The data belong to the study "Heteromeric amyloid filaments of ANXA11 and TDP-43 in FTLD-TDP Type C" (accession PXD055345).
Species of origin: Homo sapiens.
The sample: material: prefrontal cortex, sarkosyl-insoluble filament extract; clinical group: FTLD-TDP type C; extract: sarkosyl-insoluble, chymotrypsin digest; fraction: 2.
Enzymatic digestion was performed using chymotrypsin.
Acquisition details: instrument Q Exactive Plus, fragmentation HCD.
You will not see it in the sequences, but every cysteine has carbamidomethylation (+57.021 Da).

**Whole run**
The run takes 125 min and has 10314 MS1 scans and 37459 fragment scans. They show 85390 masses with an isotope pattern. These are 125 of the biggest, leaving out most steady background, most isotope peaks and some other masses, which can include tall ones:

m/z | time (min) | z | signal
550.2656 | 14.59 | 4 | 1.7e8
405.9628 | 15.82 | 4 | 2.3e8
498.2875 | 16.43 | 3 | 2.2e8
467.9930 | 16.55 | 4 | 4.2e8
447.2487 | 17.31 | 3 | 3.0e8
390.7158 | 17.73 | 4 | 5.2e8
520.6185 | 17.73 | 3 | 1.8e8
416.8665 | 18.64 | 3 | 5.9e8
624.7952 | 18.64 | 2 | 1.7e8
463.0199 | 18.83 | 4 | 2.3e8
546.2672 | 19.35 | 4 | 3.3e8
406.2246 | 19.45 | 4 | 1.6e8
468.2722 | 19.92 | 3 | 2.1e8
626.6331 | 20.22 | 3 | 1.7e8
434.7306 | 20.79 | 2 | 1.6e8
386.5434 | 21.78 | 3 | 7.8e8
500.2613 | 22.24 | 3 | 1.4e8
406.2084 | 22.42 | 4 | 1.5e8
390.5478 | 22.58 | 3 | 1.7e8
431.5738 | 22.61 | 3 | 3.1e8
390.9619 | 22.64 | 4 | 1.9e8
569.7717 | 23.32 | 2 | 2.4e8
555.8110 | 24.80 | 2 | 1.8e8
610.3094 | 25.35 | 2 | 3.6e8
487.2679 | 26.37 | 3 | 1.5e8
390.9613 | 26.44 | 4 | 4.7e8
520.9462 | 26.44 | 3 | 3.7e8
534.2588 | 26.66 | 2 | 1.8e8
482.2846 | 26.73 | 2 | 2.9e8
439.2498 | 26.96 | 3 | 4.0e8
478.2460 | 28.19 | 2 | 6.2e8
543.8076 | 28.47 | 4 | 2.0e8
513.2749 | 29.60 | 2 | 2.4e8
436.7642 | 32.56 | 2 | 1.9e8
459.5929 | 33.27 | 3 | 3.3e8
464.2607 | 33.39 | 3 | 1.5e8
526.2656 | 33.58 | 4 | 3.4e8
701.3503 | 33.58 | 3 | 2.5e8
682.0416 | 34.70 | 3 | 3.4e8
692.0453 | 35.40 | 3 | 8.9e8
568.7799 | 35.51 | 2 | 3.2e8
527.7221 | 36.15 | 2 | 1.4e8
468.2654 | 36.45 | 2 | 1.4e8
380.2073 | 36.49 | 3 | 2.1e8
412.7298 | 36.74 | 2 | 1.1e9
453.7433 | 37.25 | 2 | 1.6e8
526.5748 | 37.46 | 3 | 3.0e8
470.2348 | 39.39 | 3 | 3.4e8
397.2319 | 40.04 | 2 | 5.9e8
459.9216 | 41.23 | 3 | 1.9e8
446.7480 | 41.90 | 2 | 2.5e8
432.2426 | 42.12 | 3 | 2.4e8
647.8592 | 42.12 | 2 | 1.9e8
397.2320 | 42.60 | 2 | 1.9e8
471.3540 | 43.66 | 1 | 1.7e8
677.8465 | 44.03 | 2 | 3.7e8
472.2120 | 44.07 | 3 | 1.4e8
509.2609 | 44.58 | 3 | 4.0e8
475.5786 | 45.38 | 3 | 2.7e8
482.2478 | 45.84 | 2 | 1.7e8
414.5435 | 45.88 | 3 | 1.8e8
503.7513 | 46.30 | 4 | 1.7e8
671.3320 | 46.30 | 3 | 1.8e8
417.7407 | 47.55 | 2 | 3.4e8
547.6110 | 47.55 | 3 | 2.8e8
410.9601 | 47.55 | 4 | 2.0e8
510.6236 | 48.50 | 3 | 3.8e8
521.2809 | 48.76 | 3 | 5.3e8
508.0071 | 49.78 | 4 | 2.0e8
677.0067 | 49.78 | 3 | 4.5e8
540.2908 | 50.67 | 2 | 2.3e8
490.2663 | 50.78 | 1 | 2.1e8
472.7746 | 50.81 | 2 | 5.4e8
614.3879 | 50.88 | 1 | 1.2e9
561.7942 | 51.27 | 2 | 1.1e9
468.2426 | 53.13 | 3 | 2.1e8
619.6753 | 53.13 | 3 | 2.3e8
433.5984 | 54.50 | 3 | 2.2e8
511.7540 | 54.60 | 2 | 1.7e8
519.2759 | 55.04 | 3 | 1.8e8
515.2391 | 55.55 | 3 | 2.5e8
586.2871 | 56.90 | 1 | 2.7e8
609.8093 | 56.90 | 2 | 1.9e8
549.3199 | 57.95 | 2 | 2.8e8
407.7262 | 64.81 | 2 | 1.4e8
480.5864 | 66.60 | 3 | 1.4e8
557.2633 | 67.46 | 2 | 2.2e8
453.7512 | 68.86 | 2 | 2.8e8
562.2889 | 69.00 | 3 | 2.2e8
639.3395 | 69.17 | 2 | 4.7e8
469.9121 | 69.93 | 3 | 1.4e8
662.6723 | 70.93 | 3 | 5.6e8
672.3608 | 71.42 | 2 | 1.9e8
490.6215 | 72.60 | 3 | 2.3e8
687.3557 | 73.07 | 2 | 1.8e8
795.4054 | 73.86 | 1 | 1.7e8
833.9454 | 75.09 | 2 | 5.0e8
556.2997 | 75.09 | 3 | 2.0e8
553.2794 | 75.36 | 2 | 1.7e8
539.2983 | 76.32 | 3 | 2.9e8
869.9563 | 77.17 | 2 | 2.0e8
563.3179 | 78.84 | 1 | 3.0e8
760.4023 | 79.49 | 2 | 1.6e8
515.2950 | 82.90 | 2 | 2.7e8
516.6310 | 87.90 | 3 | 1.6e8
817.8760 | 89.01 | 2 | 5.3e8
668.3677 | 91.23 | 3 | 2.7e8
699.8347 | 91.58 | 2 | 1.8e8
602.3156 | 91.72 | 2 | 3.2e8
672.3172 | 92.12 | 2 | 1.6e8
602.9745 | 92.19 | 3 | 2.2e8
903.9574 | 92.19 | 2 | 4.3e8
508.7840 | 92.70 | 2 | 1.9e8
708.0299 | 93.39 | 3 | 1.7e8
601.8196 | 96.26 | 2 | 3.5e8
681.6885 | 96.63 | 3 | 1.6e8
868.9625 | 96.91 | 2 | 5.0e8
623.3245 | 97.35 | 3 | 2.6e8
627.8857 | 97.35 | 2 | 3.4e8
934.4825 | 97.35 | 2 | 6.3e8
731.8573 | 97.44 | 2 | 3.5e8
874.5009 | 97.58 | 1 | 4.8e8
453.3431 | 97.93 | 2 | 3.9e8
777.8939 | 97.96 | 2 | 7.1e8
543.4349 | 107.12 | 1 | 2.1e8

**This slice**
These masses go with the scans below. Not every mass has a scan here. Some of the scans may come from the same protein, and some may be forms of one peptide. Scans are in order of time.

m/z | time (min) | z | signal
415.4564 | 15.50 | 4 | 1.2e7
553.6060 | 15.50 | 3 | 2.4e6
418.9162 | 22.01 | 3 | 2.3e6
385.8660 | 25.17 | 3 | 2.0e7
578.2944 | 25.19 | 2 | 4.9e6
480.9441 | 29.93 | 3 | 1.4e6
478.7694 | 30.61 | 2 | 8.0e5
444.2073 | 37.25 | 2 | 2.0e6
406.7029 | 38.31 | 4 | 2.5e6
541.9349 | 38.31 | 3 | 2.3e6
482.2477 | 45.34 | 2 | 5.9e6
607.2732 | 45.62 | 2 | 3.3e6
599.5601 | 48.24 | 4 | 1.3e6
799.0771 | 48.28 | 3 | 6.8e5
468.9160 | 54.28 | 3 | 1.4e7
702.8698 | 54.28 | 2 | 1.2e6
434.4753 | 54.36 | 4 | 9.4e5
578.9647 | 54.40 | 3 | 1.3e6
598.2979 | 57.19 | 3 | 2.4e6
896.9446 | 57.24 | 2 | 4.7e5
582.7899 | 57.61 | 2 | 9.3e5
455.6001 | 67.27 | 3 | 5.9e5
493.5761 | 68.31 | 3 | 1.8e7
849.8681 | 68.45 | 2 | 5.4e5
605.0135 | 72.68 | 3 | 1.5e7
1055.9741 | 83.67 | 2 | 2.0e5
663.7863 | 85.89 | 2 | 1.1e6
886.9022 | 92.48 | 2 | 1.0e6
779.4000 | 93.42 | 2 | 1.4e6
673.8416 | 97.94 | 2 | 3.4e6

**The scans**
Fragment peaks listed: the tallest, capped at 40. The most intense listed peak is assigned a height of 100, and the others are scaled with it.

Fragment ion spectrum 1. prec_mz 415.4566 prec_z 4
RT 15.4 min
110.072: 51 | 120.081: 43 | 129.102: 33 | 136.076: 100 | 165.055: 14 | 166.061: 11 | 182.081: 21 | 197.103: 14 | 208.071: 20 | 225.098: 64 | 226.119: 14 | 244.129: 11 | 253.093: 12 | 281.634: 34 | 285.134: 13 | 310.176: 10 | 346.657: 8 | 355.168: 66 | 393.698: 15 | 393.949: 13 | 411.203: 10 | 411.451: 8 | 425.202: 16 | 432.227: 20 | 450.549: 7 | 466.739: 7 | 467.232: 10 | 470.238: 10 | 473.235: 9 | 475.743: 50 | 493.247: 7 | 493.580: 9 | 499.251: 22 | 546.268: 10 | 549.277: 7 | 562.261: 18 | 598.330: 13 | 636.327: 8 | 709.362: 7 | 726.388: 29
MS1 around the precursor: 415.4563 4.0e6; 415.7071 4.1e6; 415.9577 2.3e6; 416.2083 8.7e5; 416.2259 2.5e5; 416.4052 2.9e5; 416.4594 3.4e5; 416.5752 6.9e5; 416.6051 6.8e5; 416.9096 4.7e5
Matches:
1. SHQKRTPDFHDKY [99%]
Peak annotations: 110.072 [immonium H]; 120.081 [immonium F]; 136.076 [immonium Y]; 182.081 [y1]; 197.103 [a2]; 225.098 [b2]; 244.129 [internal DK]; 253.093 [internal HD]; 281.634 [y4^2+]; 285.134 [internal FH]; 310.176 [y2]; 346.657 [y5-17^2+]; 355.168 [y5^2+]; 393.698 [y12^4+]; 393.949 [y12^4+ 13C]; 411.203 [prec-17^4+]; 411.451 [prec-17^4+ 13C]; 425.202 [y3]; 450.549 [b11^3+]; 466.739 [b8-18^2+]; 467.232 [b8-17^2+]; 470.238 [internal RTPD]; 475.743 [b8^2+]; 493.247 [b12^3+]; 493.580 [b12^3+ 13C]; 549.277 [b9^2+]; 562.261 [y4]

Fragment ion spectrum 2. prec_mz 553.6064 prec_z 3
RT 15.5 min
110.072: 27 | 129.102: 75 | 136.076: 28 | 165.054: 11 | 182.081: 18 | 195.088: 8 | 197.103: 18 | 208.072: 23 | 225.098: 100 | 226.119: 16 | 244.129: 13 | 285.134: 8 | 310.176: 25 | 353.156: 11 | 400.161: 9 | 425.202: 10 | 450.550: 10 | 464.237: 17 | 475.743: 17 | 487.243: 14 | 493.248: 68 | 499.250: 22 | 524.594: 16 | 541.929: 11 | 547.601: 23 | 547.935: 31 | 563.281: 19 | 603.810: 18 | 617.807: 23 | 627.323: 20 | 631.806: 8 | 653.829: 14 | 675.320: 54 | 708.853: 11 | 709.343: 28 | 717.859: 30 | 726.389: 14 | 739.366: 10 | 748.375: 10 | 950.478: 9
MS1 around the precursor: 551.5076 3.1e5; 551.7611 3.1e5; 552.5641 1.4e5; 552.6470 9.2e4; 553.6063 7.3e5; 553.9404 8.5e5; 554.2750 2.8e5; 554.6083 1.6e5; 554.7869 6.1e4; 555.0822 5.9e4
Same neutral mass as scan 1, in a different charge state and at about the same time. The peaks in common include that scan's b2, b8^2+, y1, y2 and y3.
Matches:
1. SHQKRTPDFHDKY [99%]
Peak annotations: 110.072 [immonium H]; 136.076 [immonium Y]; 182.081 [y1]; 197.103 [a2]; 225.098 [b2]; 244.129 [internal DK]; 285.134 [internal FH]; 310.176 [y2]; 353.156 [b3]; 400.161 [internal DFH]; 425.202 [y3]; 475.743 [b8^2+]; 524.594 [y12^3+]; 547.601 [prec-18^3+]; 547.935 [prec-17^3+]; 617.807 [b10^2+]; 653.829 [y10^2+]; 675.320 [b11^2+]; 708.853 [y11-18^2+]; 717.859 [y11^2+]; 739.366 [b12^2+]; 950.478 [b8]

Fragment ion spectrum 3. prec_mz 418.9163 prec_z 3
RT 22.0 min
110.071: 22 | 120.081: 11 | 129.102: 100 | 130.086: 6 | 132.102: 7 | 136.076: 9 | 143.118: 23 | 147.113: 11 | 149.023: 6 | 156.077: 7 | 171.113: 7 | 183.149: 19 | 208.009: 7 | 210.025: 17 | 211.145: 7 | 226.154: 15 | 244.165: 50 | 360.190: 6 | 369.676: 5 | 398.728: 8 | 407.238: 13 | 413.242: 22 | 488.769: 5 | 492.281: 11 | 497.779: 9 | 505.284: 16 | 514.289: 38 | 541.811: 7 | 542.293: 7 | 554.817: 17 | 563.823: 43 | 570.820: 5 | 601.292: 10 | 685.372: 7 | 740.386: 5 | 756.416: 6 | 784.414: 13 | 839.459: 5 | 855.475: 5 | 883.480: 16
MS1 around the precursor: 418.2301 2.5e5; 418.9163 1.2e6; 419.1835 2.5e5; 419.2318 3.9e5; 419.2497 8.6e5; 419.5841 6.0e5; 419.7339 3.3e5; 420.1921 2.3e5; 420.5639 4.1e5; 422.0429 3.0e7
Matches:
1. KVVGRCLPTPK [99%]
Peak annotations: 129.102 [y1-18]; 130.086 [y1-17]; 147.113 [y1]; 211.145 [b2-17]; 226.154 [y2-18]; 244.165 [y2]; 398.728 [b7-17^2+]; 407.238 [b7^2+]; 413.242 [prec-17^3+]; 497.779 [b9-17^2+]; 505.284 [y9-18^2+]; 514.289 [y9^2+]; 554.817 [b10^2+]; 563.823 [y10^2+]

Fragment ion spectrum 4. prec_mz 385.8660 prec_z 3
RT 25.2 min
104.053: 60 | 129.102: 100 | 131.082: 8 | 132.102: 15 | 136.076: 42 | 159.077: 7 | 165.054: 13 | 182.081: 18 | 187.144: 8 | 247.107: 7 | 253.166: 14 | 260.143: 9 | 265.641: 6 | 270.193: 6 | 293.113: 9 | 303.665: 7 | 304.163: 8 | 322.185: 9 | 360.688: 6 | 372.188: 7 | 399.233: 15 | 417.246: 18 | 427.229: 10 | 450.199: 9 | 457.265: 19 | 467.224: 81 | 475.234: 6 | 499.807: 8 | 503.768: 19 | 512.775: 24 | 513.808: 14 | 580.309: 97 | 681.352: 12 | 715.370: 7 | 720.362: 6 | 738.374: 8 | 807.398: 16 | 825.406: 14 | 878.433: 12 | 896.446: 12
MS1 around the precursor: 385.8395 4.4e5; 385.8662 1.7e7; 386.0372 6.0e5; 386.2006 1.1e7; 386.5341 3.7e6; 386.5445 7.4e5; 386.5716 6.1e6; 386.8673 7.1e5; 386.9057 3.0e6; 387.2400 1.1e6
Matches:
1. MKASGTLREY [99%]
Peak annotations: 104.053 [immonium M]; 131.082 [internal AS-28]; 136.076 [immonium Y]; 159.077 [internal AS]; 182.081 [y1]; 260.143 [b2]; 270.193 [internal LR]; 293.113 [y2-18]; 360.688 [y6-18^2+]; 399.233 [internal LRE]; 450.199 [y3-17]; 467.224 [y3]; 475.234 [b5]; 503.768 [y9-18^2+]; 512.775 [y9^2+]; 580.309 [y4]; 681.352 [y5]; 720.362 [y6-18]; 738.374 [y6]; 807.398 [y7-18]; 825.406 [y7]; 878.433 [y8-18]; 896.446 [y8]

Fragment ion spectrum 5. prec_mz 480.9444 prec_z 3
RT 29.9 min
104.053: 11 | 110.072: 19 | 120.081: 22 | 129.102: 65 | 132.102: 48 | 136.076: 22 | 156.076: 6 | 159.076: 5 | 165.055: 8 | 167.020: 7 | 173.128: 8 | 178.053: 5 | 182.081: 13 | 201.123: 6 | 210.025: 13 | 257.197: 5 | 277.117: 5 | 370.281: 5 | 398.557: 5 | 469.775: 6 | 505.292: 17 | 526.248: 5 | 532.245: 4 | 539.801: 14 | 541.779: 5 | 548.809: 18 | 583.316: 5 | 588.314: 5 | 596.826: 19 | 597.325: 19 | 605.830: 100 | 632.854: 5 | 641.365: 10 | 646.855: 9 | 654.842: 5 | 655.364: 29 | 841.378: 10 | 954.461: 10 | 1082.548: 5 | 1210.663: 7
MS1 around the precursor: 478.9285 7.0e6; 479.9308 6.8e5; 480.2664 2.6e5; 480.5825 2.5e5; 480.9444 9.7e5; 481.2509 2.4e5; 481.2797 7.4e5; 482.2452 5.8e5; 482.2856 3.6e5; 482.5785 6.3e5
Matches:
1. KKLPRDAEASNVL [99%]
Peak annotations: 129.102 [b2^2+]; 132.102 [y1]; 159.076 [internal AS]; 257.197 [b2]; 370.281 [b3]; 469.775 [b8^2+]; 505.292 [b9^2+]; 539.801 [b10-18^2+]; 548.809 [b10^2+]; 596.826 [b11-18^2+]; 597.325 [b11-18^2+ 13C]; 605.830 [b11^2+]; 646.855 [b12-17^2+]; 655.364 [b12^2+]; 1210.663 [b11]

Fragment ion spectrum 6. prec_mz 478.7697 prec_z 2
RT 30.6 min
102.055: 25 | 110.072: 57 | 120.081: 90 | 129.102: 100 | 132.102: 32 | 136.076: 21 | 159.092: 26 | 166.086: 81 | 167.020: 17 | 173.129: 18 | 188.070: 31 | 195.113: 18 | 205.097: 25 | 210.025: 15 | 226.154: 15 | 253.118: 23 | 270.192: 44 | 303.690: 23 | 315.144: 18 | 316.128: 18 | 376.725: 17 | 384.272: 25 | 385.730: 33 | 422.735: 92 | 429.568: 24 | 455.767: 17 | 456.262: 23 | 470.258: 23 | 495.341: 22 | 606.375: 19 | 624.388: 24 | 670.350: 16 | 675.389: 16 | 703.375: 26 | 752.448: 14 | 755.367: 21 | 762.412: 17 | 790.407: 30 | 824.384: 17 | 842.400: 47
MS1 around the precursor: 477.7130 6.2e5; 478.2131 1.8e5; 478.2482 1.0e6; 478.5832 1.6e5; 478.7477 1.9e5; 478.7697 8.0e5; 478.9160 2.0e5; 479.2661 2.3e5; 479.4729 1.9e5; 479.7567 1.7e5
Matches:
1. RIPKEQW [98%]
Peak annotations: 102.055 [immonium E]; 159.092 [immonium W]; 205.097 [y1]; 270.192 [b2]; 303.690 [b5-18^2+]; 315.144 [y2-18]; 316.128 [y2-17]; 376.725 [b6^2+]; 470.258 [prec-17^2+]; 495.341 [b4]; 606.375 [b5-18]; 624.388 [b5]; 752.448 [b6]

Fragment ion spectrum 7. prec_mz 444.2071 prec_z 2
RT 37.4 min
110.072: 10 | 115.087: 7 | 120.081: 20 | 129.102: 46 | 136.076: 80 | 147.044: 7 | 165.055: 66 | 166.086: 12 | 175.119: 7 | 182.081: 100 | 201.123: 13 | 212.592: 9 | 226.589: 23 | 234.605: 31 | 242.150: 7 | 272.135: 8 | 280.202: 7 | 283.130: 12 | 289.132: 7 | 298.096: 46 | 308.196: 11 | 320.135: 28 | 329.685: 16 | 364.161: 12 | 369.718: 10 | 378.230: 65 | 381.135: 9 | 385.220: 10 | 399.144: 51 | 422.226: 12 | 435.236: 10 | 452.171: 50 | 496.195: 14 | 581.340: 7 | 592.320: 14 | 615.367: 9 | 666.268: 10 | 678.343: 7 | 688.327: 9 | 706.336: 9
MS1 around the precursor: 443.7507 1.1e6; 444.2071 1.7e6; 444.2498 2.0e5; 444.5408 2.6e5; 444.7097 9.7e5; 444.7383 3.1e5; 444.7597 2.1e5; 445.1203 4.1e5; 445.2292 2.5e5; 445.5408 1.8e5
Matches:
1. CHTPPLY [95%]
Peak annotations: 110.072 [immonium H]; 136.076 [immonium Y]; 182.081 [y1]; 298.096 [b2]; 308.196 [internal PPL]; 381.135 [b3-18]; 399.144 [b3]; 496.195 [b4]; 678.343 [a6]; 688.327 [b6-18]; 706.336 [b6]

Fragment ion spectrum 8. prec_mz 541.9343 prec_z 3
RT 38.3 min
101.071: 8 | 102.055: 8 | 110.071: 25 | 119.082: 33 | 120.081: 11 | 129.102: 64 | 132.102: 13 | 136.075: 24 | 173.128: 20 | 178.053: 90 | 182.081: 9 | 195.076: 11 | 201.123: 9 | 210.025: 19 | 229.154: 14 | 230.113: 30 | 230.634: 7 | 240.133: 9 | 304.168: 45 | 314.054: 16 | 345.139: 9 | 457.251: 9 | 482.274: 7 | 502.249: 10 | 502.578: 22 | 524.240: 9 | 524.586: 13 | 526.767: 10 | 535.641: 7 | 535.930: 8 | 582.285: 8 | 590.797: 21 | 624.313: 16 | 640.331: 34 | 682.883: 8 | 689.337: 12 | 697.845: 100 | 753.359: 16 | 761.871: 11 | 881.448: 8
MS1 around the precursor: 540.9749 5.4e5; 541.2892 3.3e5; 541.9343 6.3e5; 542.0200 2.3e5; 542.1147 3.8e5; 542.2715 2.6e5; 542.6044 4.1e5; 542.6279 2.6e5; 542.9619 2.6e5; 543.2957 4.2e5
Matches:
1. TQDVQKAMDERRF [99%]
Peak annotations: 101.071 [immonium Q]; 102.055 [immonium E]; 120.081 [immonium F]; 230.113 [b2]; 304.168 [y4^2+]; 345.139 [b3]; 526.767 [y8^2+]; 535.930 [prec-18^3+]; 582.285 [y9-17^2+]; 590.797 [y9^2+]; 640.331 [y10^2+]; 689.337 [y11-17^2+]; 697.845 [y11^2+]; 753.359 [y12-17^2+]; 761.871 [y12^2+]

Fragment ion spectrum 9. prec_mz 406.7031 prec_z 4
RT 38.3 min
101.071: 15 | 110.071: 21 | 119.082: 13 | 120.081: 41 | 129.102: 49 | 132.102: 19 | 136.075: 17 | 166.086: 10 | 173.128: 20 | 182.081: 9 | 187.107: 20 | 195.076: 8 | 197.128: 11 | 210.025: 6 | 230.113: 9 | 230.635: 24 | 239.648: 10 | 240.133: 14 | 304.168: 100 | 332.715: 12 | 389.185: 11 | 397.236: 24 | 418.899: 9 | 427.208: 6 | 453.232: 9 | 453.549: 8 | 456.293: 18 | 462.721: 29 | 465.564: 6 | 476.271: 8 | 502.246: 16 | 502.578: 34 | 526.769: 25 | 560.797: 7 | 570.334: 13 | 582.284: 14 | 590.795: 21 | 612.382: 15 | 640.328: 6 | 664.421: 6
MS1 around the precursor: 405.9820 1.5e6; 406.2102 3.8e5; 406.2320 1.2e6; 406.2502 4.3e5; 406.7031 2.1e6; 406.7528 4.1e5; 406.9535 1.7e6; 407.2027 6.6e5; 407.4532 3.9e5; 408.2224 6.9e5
The same neutral mass as scan 8, at another charge and at about the same time. Shared peaks include scan 8's b2, y4^2+, y8^2+, y9^2+ and y10^2+.
Matches:
1. TQDVQKAMDERRF [99%]
Peak annotations: 101.071 [immonium Q]; 120.081 [immonium F]; 166.086 [y1]; 230.113 [b2]; 239.648 [y3^2+]; 304.168 [y4^2+]; 427.208 [y6^2+]; 462.721 [y7^2+]; 465.564 [y11^3+]; 526.769 [y8^2+]; 582.284 [y9-17^2+]; 590.795 [y9^2+]; 640.328 [y10^2+]

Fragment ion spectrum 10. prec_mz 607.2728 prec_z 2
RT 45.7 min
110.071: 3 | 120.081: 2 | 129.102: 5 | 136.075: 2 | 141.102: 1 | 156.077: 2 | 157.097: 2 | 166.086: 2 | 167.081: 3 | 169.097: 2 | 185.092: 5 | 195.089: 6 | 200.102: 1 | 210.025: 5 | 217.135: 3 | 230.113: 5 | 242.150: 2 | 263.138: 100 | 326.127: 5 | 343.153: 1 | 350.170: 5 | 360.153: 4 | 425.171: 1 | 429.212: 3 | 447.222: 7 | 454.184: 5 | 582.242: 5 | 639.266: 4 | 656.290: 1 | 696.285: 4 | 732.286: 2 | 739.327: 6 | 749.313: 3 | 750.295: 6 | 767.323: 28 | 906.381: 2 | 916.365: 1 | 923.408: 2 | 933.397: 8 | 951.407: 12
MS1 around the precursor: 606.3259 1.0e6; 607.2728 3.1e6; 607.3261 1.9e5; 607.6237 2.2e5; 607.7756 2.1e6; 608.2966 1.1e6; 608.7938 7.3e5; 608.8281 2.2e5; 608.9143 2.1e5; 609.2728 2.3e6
Matches:
1. GHMQQGGAPSPF [99%]
Peak annotations: 110.071 [immonium H]; 120.081 [immonium F]; 141.102 [internal AP-28]; 157.097 [internal PS-28]; 166.086 [y1]; 167.081 [internal PS-18]; 169.097 [internal AP]; 185.092 [internal PS]; 195.089 [b2]; 263.138 [y2]; 326.127 [b3]; 350.170 [y3]; 429.212 [y4-18]; 447.222 [y4]; 454.184 [b4]; 582.242 [b5]; 639.266 [b6]; 696.285 [b7]; 739.327 [a8]; 749.313 [b8-18]; 750.295 [b8-17]; 767.323 [b8]; 923.408 [a10]; 933.397 [b10-18]; 951.407 [b10]

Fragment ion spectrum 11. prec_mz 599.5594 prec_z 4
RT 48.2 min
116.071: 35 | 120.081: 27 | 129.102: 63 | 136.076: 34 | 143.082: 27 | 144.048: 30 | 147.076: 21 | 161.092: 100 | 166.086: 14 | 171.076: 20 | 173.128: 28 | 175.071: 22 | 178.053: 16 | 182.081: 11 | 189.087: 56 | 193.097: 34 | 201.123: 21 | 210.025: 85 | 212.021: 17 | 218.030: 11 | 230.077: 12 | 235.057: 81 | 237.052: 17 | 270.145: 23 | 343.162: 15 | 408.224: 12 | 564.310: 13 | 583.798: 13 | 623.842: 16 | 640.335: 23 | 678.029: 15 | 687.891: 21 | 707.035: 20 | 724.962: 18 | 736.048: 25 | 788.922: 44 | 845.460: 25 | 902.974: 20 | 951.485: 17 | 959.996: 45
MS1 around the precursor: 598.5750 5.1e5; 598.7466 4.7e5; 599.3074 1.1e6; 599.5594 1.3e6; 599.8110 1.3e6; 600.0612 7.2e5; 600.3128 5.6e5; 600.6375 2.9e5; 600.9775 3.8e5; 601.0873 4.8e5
Matches:
1. TSSSLNDISDKPEKDQLKNKF isolated at M+1 [99%]
Peak annotations: 120.081 [immonium F]; 147.076 [internal SS-28]; 161.092 [a2]; 166.086 [y1]; 171.076 [b2-18]; 173.128 [internal SL-28]; 175.071 [internal SS]; 189.087 [b2]; 201.123 [internal SL]; 230.077 [internal ND]; 343.162 [internal LND]; 408.224 [y3]; 623.842 [y10^2+]; 640.335 [y16^3+]; 678.029 [y17^3+]; 687.891 [y11^2+]; 707.035 [y18^3+]; 736.048 [y19^3+]; 788.922 [y13^2+]; 845.460 [y14^2+]; 902.974 [y15^2+]; 951.485 [y16-17^2+]; 959.996 [y16^2+]

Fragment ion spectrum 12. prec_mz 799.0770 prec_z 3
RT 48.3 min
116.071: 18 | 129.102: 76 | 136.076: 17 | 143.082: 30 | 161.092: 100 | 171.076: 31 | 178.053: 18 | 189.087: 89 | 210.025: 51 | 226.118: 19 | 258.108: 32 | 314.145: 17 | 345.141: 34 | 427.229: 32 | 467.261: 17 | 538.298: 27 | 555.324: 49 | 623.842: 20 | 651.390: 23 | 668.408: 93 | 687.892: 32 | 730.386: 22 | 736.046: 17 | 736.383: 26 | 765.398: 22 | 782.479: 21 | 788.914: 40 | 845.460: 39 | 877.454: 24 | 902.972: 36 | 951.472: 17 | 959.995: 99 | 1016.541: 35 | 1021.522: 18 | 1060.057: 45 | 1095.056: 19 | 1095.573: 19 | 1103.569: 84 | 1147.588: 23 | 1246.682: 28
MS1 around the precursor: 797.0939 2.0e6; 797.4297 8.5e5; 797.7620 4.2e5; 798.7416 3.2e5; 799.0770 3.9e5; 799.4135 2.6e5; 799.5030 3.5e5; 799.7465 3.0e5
Matches:
1. TSSSLNDISDKPEKDQLKNKF isolated at M+1 [90%]
Peak annotations: 161.092 [a2]; 171.076 [b2-18]; 189.087 [b2]; 258.108 [b3-18]; 345.141 [b4-18]; 623.842 [y10^2+]; 687.892 [y11^2+]; 736.046 [y19^3+]; 736.383 [y19^3+ 13C]; 788.914 [y13^2+]; 845.460 [y14^2+]; 902.972 [y15^2+]; 951.472 [y16-17^2+]; 959.995 [y16^2+]; 1016.541 [y17^2+]; 1060.057 [y18^2+]; 1095.056 [y19-17^2+]; 1103.569 [y19^2+]; 1246.682 [y10]

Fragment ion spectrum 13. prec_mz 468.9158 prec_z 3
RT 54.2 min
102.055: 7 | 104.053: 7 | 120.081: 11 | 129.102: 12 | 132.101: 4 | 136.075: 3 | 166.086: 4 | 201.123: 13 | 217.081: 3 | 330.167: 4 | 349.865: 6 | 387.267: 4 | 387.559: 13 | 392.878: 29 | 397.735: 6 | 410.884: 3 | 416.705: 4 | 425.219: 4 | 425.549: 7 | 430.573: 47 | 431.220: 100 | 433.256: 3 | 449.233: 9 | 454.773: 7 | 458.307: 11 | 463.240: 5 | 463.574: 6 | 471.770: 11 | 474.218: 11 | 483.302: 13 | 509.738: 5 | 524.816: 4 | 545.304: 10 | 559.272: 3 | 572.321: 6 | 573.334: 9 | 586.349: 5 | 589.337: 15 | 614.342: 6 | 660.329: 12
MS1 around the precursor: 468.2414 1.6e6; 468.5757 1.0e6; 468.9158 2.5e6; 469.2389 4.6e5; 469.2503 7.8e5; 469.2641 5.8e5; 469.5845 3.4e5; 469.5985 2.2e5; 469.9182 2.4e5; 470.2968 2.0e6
Matches:
1. DERRFQDAVRL [99%]
Peak annotations: 102.055 [immonium E]; 120.081 [immonium F]; 132.101 [y1]; 217.081 [a2]; 387.267 [y3]; 387.559 [y9^3+]; 416.705 [b6^2+]; 430.573 [y10^3+]; 458.307 [y4]; 463.240 [prec-17^3+]; 463.574 [prec-17^3+ 13C]; 474.218 [b7^2+]; 509.738 [b8^2+]; 559.272 [b9^2+]; 572.321 [y9-17^2+]; 573.334 [y5]

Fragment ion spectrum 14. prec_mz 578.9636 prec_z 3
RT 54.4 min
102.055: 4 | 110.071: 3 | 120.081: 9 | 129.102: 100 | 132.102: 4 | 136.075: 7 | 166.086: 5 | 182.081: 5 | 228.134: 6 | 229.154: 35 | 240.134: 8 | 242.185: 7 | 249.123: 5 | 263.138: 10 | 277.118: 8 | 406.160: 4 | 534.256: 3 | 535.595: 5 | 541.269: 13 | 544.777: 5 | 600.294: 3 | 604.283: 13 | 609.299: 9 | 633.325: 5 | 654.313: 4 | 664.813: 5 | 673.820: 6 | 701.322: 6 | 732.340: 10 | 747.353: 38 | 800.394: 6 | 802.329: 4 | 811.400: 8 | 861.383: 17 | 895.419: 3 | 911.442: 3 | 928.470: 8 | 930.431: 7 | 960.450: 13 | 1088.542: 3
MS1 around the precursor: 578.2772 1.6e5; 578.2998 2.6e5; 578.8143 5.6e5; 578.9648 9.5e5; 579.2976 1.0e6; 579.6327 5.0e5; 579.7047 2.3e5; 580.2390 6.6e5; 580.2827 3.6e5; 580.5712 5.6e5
Matches:
1. IKFEEKVEQGGERW [99%]
Peak annotations: 102.055 [immonium E]; 120.081 [immonium F]; 242.185 [b2]; 406.160 [internal FEE]; 534.256 [internal KFEE]; 541.269 [y13^3+]; 544.777 [y9^2+]; 600.294 [y10-18^2+]; 604.283 [y5]; 609.299 [y10^2+]; 664.813 [y11-18^2+]; 673.820 [y11^2+]; 732.340 [y6]; 747.353 [y12^2+]; 811.400 [y13^2+]; 861.383 [y7]; 960.450 [y8]; 1088.542 [y9]

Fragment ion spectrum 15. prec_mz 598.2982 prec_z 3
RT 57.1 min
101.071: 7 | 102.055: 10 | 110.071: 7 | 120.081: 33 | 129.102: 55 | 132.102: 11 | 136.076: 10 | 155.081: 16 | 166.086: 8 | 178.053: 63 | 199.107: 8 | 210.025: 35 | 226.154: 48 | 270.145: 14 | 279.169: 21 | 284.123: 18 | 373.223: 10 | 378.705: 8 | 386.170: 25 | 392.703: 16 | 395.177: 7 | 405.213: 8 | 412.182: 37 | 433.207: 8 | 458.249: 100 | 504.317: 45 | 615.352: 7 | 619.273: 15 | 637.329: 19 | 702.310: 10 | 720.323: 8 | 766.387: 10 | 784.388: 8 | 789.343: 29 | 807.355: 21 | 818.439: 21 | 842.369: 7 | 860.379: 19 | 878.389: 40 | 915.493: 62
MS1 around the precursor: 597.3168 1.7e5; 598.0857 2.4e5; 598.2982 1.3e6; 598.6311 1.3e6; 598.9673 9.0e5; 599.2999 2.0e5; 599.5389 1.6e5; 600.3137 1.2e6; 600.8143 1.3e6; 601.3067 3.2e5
Matches:
1. KMETETSAPGEQPKFL [99%]
Peak annotations: 101.071 [immonium Q]; 102.055 [immonium E]; 120.081 [immonium F]; 132.102 [y1]; 155.081 [internal PG]; 226.154 [internal PK]; 279.169 [y2]; 284.123 [internal PGE]; 373.223 [internal PKF]; 395.177 [b7-18^2+]; 412.182 [internal PGEQ]; 458.249 [y8^2+]; 504.317 [y4]; 615.352 [y5-17]; 619.273 [b5]; 637.329 [internal PGEQPK]; 702.310 [b6-18]; 720.323 [b6]; 789.343 [b7-18]; 807.355 [b7]; 818.439 [y7]; 860.379 [b8-18]; 878.389 [b8]; 915.493 [y8]

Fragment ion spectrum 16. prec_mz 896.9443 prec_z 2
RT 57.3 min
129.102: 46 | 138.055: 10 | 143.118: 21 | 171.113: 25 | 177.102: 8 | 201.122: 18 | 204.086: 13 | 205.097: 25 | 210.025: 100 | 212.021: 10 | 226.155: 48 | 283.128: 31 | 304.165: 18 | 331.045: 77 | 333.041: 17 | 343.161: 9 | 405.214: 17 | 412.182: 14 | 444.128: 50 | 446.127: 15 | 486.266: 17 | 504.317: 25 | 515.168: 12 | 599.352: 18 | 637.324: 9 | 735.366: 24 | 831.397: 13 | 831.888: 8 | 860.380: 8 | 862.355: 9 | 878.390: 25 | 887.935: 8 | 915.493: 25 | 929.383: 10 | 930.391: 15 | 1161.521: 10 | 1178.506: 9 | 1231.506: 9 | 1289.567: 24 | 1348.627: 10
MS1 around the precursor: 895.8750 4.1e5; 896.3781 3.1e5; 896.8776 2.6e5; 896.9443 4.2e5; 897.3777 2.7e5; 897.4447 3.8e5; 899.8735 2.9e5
Same neutral mass as scan 15, at another charge and at about the same time. Recurring here: that scan's b8, y4 and y8.
Matches:
1. KMETETSAPGEQPKFL [90%]
Peak annotations: 504.317 [y4]; 831.397 [b15^2+]; 860.380 [b8-18]; 878.390 [b8]; 887.935 [prec-18^2+]; 915.493 [y8]; 1289.567 [b12]

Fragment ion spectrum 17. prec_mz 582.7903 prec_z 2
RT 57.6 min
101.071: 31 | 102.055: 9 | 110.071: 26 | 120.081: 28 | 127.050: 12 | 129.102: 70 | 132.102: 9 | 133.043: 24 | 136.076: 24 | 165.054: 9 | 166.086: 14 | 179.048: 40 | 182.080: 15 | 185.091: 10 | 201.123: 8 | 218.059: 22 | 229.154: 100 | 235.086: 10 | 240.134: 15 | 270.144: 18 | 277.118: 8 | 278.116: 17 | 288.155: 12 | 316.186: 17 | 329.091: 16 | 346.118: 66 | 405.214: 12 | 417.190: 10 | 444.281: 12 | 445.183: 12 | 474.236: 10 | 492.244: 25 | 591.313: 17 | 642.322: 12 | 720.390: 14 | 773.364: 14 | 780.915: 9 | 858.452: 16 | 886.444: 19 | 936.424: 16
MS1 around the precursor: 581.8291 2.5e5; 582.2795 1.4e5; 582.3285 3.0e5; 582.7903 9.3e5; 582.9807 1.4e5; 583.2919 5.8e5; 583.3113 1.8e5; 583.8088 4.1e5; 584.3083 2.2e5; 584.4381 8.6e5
Matches:
1. CGQVFEKSPL [99%]
Peak annotations: 101.071 [immonium Q]; 102.055 [immonium E]; 120.081 [immonium F]; 132.102 [y1]; 133.043 [a1]; 185.091 [internal SP]; 218.059 [b2]; 229.154 [y2]; 277.118 [internal FE]; 316.186 [y3]; 329.091 [b3-17]; 346.118 [b3]; 405.214 [internal FEK]; 417.190 [a4]; 444.281 [y4]; 445.183 [b4]; 492.244 [internal FEKS]; 720.390 [y6]; 936.424 [b8]

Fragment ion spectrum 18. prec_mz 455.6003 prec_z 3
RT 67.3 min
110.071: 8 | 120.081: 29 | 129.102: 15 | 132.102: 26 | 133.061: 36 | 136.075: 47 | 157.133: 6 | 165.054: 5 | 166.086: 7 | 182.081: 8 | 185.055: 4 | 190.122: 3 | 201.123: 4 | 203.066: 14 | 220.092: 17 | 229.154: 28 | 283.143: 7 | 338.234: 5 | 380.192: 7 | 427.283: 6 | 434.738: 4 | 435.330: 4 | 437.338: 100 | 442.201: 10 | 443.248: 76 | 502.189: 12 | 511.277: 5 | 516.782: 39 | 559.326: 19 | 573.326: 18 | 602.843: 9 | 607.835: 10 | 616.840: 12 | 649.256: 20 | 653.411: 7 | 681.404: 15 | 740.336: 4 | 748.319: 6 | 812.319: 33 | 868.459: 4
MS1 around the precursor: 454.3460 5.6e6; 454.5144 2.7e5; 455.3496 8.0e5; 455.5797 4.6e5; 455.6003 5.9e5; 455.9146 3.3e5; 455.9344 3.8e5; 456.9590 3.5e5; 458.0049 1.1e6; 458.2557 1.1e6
Matches:
1. LEHLSGAGKAIGVL [60%]
Peak annotations: 110.071 [immonium H]; 132.102 [y1]; 380.192 [b3]

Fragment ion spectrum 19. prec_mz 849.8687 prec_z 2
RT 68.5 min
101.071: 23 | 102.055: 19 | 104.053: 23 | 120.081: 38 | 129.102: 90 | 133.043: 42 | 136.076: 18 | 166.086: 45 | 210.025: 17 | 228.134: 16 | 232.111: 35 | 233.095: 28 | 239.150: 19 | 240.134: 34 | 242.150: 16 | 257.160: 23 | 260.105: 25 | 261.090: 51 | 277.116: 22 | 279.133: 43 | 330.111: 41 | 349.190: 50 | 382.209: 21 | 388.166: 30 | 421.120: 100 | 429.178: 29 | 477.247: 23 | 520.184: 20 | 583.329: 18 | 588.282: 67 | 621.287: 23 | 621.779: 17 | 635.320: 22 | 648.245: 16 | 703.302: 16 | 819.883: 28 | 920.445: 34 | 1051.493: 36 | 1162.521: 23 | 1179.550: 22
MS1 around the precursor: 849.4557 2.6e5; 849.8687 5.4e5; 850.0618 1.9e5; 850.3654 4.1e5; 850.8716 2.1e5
Matches:
1. MECVQMTQDVQKAM [99%]
Peak annotations: 101.071 [immonium Q]; 102.055 [immonium E]; 104.053 [immonium M]; 133.043 [immonium C(cam)]; 233.095 [a2]; 261.090 [b2]; 349.190 [y3]; 388.166 [internal CVQ]; 421.120 [b3]; 477.247 [y4]; 520.184 [b4]; 648.245 [b5]; 920.445 [y8]; 1051.493 [y9]; 1162.521 [y10-17]; 1179.550 [y10]

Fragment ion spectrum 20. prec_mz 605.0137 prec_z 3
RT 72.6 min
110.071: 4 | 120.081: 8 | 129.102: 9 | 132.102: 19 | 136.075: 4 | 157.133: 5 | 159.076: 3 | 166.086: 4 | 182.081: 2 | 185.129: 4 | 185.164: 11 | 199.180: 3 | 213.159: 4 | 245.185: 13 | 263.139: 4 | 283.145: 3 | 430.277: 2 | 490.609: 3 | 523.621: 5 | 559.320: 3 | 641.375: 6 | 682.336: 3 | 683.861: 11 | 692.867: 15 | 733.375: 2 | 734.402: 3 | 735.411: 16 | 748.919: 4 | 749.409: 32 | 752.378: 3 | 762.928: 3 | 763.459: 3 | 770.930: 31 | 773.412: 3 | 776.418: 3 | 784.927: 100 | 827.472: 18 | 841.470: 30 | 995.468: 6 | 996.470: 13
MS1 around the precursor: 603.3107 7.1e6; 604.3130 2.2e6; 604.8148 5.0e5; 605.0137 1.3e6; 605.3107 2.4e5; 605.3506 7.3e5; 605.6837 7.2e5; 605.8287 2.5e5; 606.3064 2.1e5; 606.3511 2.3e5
Matches: no reliable match

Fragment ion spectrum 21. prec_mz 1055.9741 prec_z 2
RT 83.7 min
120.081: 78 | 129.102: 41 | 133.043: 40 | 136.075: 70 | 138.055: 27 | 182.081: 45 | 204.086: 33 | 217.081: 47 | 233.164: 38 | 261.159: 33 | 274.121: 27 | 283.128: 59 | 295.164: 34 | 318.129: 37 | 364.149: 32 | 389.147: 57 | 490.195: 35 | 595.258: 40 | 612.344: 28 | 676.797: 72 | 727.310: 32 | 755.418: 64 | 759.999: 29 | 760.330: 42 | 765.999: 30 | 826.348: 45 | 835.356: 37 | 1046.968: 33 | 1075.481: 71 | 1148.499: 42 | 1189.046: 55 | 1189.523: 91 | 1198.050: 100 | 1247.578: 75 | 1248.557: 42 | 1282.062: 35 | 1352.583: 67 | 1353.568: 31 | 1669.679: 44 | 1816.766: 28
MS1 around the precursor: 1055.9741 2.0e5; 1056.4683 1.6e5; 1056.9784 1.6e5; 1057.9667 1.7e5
Matches:
1. VLRNESCSENYTTDFIY [99%]
Peak annotations: 120.081 [immonium F]; 133.043 [immonium C(cam)]; 136.075 [immonium Y]; 182.081 [y1]; 217.081 [internal ES]; 233.164 [internal FI-28]; 261.159 [internal FI]; 295.164 [y2]; 318.129 [internal TTD]; 364.149 [internal TDF]; 595.258 [b10^2+]; 612.344 [b5]; 676.797 [b11^2+]; 727.310 [b12^2+]; 826.348 [b14-18^2+]; 835.356 [b14^2+]; 1046.968 [prec-18^2+]; 1075.481 [b9]; 1189.523 [b10]; 1352.583 [b11]; 1816.766 [b15]

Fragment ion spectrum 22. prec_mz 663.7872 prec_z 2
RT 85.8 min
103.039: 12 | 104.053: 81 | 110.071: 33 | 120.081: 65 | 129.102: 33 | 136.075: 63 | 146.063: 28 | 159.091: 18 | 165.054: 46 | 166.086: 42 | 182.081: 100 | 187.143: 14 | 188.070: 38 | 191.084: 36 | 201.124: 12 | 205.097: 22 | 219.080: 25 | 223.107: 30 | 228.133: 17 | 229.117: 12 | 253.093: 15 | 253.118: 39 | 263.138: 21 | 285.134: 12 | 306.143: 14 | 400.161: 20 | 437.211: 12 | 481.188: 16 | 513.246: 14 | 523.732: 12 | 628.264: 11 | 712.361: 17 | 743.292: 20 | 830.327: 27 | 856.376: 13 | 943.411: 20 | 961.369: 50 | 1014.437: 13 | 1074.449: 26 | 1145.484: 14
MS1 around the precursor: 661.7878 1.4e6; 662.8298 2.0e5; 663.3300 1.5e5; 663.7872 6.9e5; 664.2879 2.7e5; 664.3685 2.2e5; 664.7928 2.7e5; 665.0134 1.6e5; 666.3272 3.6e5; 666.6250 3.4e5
Matches:
1. MSDEVFHDIAY [90%]
Peak annotations: 104.053 [immonium M]; 110.071 [immonium H]; 120.081 [immonium F]; 136.075 [immonium Y]; 182.081 [y1]; 191.084 [a2]; 201.124 [internal EV-28]; 219.080 [b2]; 229.117 [internal EV]; 253.093 [internal HD]; 253.118 [y2]; 285.134 [internal FH]; 400.161 [internal FHD]; 437.211 [internal HDIA]; 481.188 [b8^2+]; 513.246 [internal EVFH]; 961.369 [b8]; 1074.449 [b9]; 1145.484 [b10]

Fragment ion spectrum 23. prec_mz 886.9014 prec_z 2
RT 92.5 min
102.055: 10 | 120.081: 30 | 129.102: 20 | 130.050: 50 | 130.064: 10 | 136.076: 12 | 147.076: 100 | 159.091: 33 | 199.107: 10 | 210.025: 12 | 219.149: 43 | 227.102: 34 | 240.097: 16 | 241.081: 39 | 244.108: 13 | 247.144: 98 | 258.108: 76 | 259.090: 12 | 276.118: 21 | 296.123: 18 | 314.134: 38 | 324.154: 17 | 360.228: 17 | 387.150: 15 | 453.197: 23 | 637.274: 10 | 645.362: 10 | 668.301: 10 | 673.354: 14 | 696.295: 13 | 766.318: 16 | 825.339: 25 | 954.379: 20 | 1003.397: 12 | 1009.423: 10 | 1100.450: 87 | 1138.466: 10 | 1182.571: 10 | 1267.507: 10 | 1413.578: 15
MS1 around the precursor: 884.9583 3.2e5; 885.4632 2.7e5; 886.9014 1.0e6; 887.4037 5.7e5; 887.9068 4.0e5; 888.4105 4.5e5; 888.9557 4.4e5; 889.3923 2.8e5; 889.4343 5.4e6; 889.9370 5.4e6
Matches:
1. VFLPESPPEEGWEEQ [99%]
Peak annotations: 102.055 [immonium E]; 120.081 [immonium F]; 130.050 [y1-17]; 147.076 [y1]; 159.091 [immonium W]; 199.107 [internal PE-28]; 219.149 [a2]; 227.102 [internal PE]; 244.108 [internal GW]; 247.144 [b2]; 258.108 [y2-18]; 259.090 [y2-17]; 276.118 [y2]; 296.123 [internal PES-18]; 314.134 [internal PES]; 324.154 [internal PPE]; 360.228 [b3]; 387.150 [y3-18]; 453.197 [internal PPEE]; 645.362 [a6]; 673.354 [b6]; 696.295 [internal PPEEGW]; 1003.397 [y8]; 1100.450 [y9]; 1182.571 [b11]; 1413.578 [y12]

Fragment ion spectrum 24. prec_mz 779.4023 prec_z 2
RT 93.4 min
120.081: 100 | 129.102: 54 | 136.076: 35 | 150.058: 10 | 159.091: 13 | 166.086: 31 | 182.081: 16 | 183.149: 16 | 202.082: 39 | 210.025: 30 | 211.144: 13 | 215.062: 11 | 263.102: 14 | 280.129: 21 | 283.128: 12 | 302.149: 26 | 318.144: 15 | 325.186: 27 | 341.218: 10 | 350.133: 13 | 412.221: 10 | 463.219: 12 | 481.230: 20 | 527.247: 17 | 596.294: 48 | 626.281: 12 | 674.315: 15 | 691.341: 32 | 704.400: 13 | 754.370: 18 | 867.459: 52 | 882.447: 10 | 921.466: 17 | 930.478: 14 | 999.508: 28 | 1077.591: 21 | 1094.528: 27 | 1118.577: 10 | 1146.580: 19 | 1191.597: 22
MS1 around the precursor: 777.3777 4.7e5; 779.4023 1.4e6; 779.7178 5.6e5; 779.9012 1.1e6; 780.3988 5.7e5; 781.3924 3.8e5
Matches:
1. IKLADYYPINSNF [90%]
Peak annotations: 120.081 [immonium F]; 136.076 [immonium Y]; 166.086 [y1]; 263.102 [y2-17]; 280.129 [y2]; 325.186 [internal PIN]; 350.133 [y3-17]; 412.221 [internal PINS]; 463.219 [internal LADY]; 674.315 [y6-17]; 691.341 [y6]; 704.400 [b6]; 867.459 [b7]; 1077.591 [b9]

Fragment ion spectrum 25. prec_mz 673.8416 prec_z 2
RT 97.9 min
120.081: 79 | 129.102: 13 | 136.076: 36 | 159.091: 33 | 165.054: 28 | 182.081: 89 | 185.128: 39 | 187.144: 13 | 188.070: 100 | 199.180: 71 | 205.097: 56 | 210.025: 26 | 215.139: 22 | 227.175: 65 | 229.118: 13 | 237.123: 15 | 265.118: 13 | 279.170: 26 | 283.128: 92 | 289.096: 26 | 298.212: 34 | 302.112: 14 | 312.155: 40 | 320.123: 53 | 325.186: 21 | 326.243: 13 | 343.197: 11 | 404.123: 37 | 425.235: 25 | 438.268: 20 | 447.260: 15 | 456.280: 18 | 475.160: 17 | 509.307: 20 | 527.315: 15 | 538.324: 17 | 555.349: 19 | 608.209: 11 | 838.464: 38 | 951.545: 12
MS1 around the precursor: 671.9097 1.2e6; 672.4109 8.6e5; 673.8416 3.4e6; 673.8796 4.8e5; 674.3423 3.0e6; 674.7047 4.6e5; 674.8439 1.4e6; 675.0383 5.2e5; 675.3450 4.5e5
Matches:
1. LALVSALACGADW [99%]
Peak annotations: 159.091 [immonium W]; 185.128 [b2]; 205.097 [y1]; 298.212 [b3]; 302.112 [y2-18]; 320.123 [y2]; 555.349 [b6]; 608.209 [y5]

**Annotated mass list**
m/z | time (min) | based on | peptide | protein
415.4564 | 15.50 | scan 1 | SHQKRTPDFHDKY | COX7B
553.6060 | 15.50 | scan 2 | SHQKRTPDFHDKY | COX7B
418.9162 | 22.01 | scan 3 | KVVGRCLPTPK | RPL18A
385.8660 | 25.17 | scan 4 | MKASGTLREY | RPL18A
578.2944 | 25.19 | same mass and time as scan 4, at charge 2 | MKASGTLREY | RPL18A
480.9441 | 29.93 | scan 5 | KKLPRDAEASNVL | SLC4A4
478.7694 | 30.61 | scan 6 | RIPKEQW | PFKP (or a close relative)
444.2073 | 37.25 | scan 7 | CHTPPLY | RPL18A
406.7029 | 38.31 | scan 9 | TQDVQKAMDERRF | PFKP
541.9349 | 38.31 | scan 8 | TQDVQKAMDERRF | PFKP
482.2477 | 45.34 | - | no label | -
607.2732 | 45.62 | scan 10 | GHMQQGGAPSPF | PFKP
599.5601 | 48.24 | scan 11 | TSSSLNDISDKPEKDQLKNKF isolated at M+1 | SLC4A4
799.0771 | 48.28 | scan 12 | TSSSLNDISDKPEKDQLKNKF isolated at M+1 | SLC4A4
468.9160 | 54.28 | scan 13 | DERRFQDAVRL | PFKP
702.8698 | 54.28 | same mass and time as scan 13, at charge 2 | DERRFQDAVRL | PFKP
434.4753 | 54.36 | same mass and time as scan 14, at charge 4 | IKFEEKVEQGGERW | SLC4A4
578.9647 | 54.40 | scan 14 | IKFEEKVEQGGERW | SLC4A4
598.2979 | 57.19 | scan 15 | KMETETSAPGEQPKFL | SLC4A4
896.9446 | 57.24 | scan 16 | KMETETSAPGEQPKFL | SLC4A4
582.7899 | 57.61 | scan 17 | CGQVFEKSPL | RPL18A
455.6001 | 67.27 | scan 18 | LEHLSGAGKAIGVL (uncertain) | PFKP, if the peptide is right
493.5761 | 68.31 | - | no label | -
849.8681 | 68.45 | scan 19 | MECVQMTQDVQKAM | PFKP
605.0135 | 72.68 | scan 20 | no label | -
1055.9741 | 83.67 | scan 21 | VLRNESCSENYTTDFIY | PFKP
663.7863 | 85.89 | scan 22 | MSDEVFHDIAY | SLC4A4
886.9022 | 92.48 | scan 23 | VFLPESPPEEGWEEQ | PFKP
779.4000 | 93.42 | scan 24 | IKLADYYPINSNF | SLC4A4
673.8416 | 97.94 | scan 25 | LALVSALACGADW | PFKP

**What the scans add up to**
- Scans 3, 4, 7 and 17: 4 peptides of Large ribosomal subunit protein eL20 (RPL18A, Q02543). These scans cover residues 1-28 and 64-73 of its 176 residues.
- Scans 5, 11, 12, 14, 15, 16, 22 and 24: 6 peptides of Electrogenic sodium bicarbonate cotransporter 1 (SLC4A4, Q9Y6R1). These scans cover residues 132-145, 254-274, 276-288, 348-358, 605-617 and 856-871 of its 1079 residues.
- Scans 6, 8, 9, 10, 13, 19, 21, 23 and 25: 8 peptides of ATP-dependent 6-phosphofructokinase, platelet type (PFKP, Q01813). These scans cover residues 224-251, 358-382, 635-651, 670-681 and 744-750 of its 784 residues. 1 of the peptides could also come from a close relative. Scan 18 may belong here too.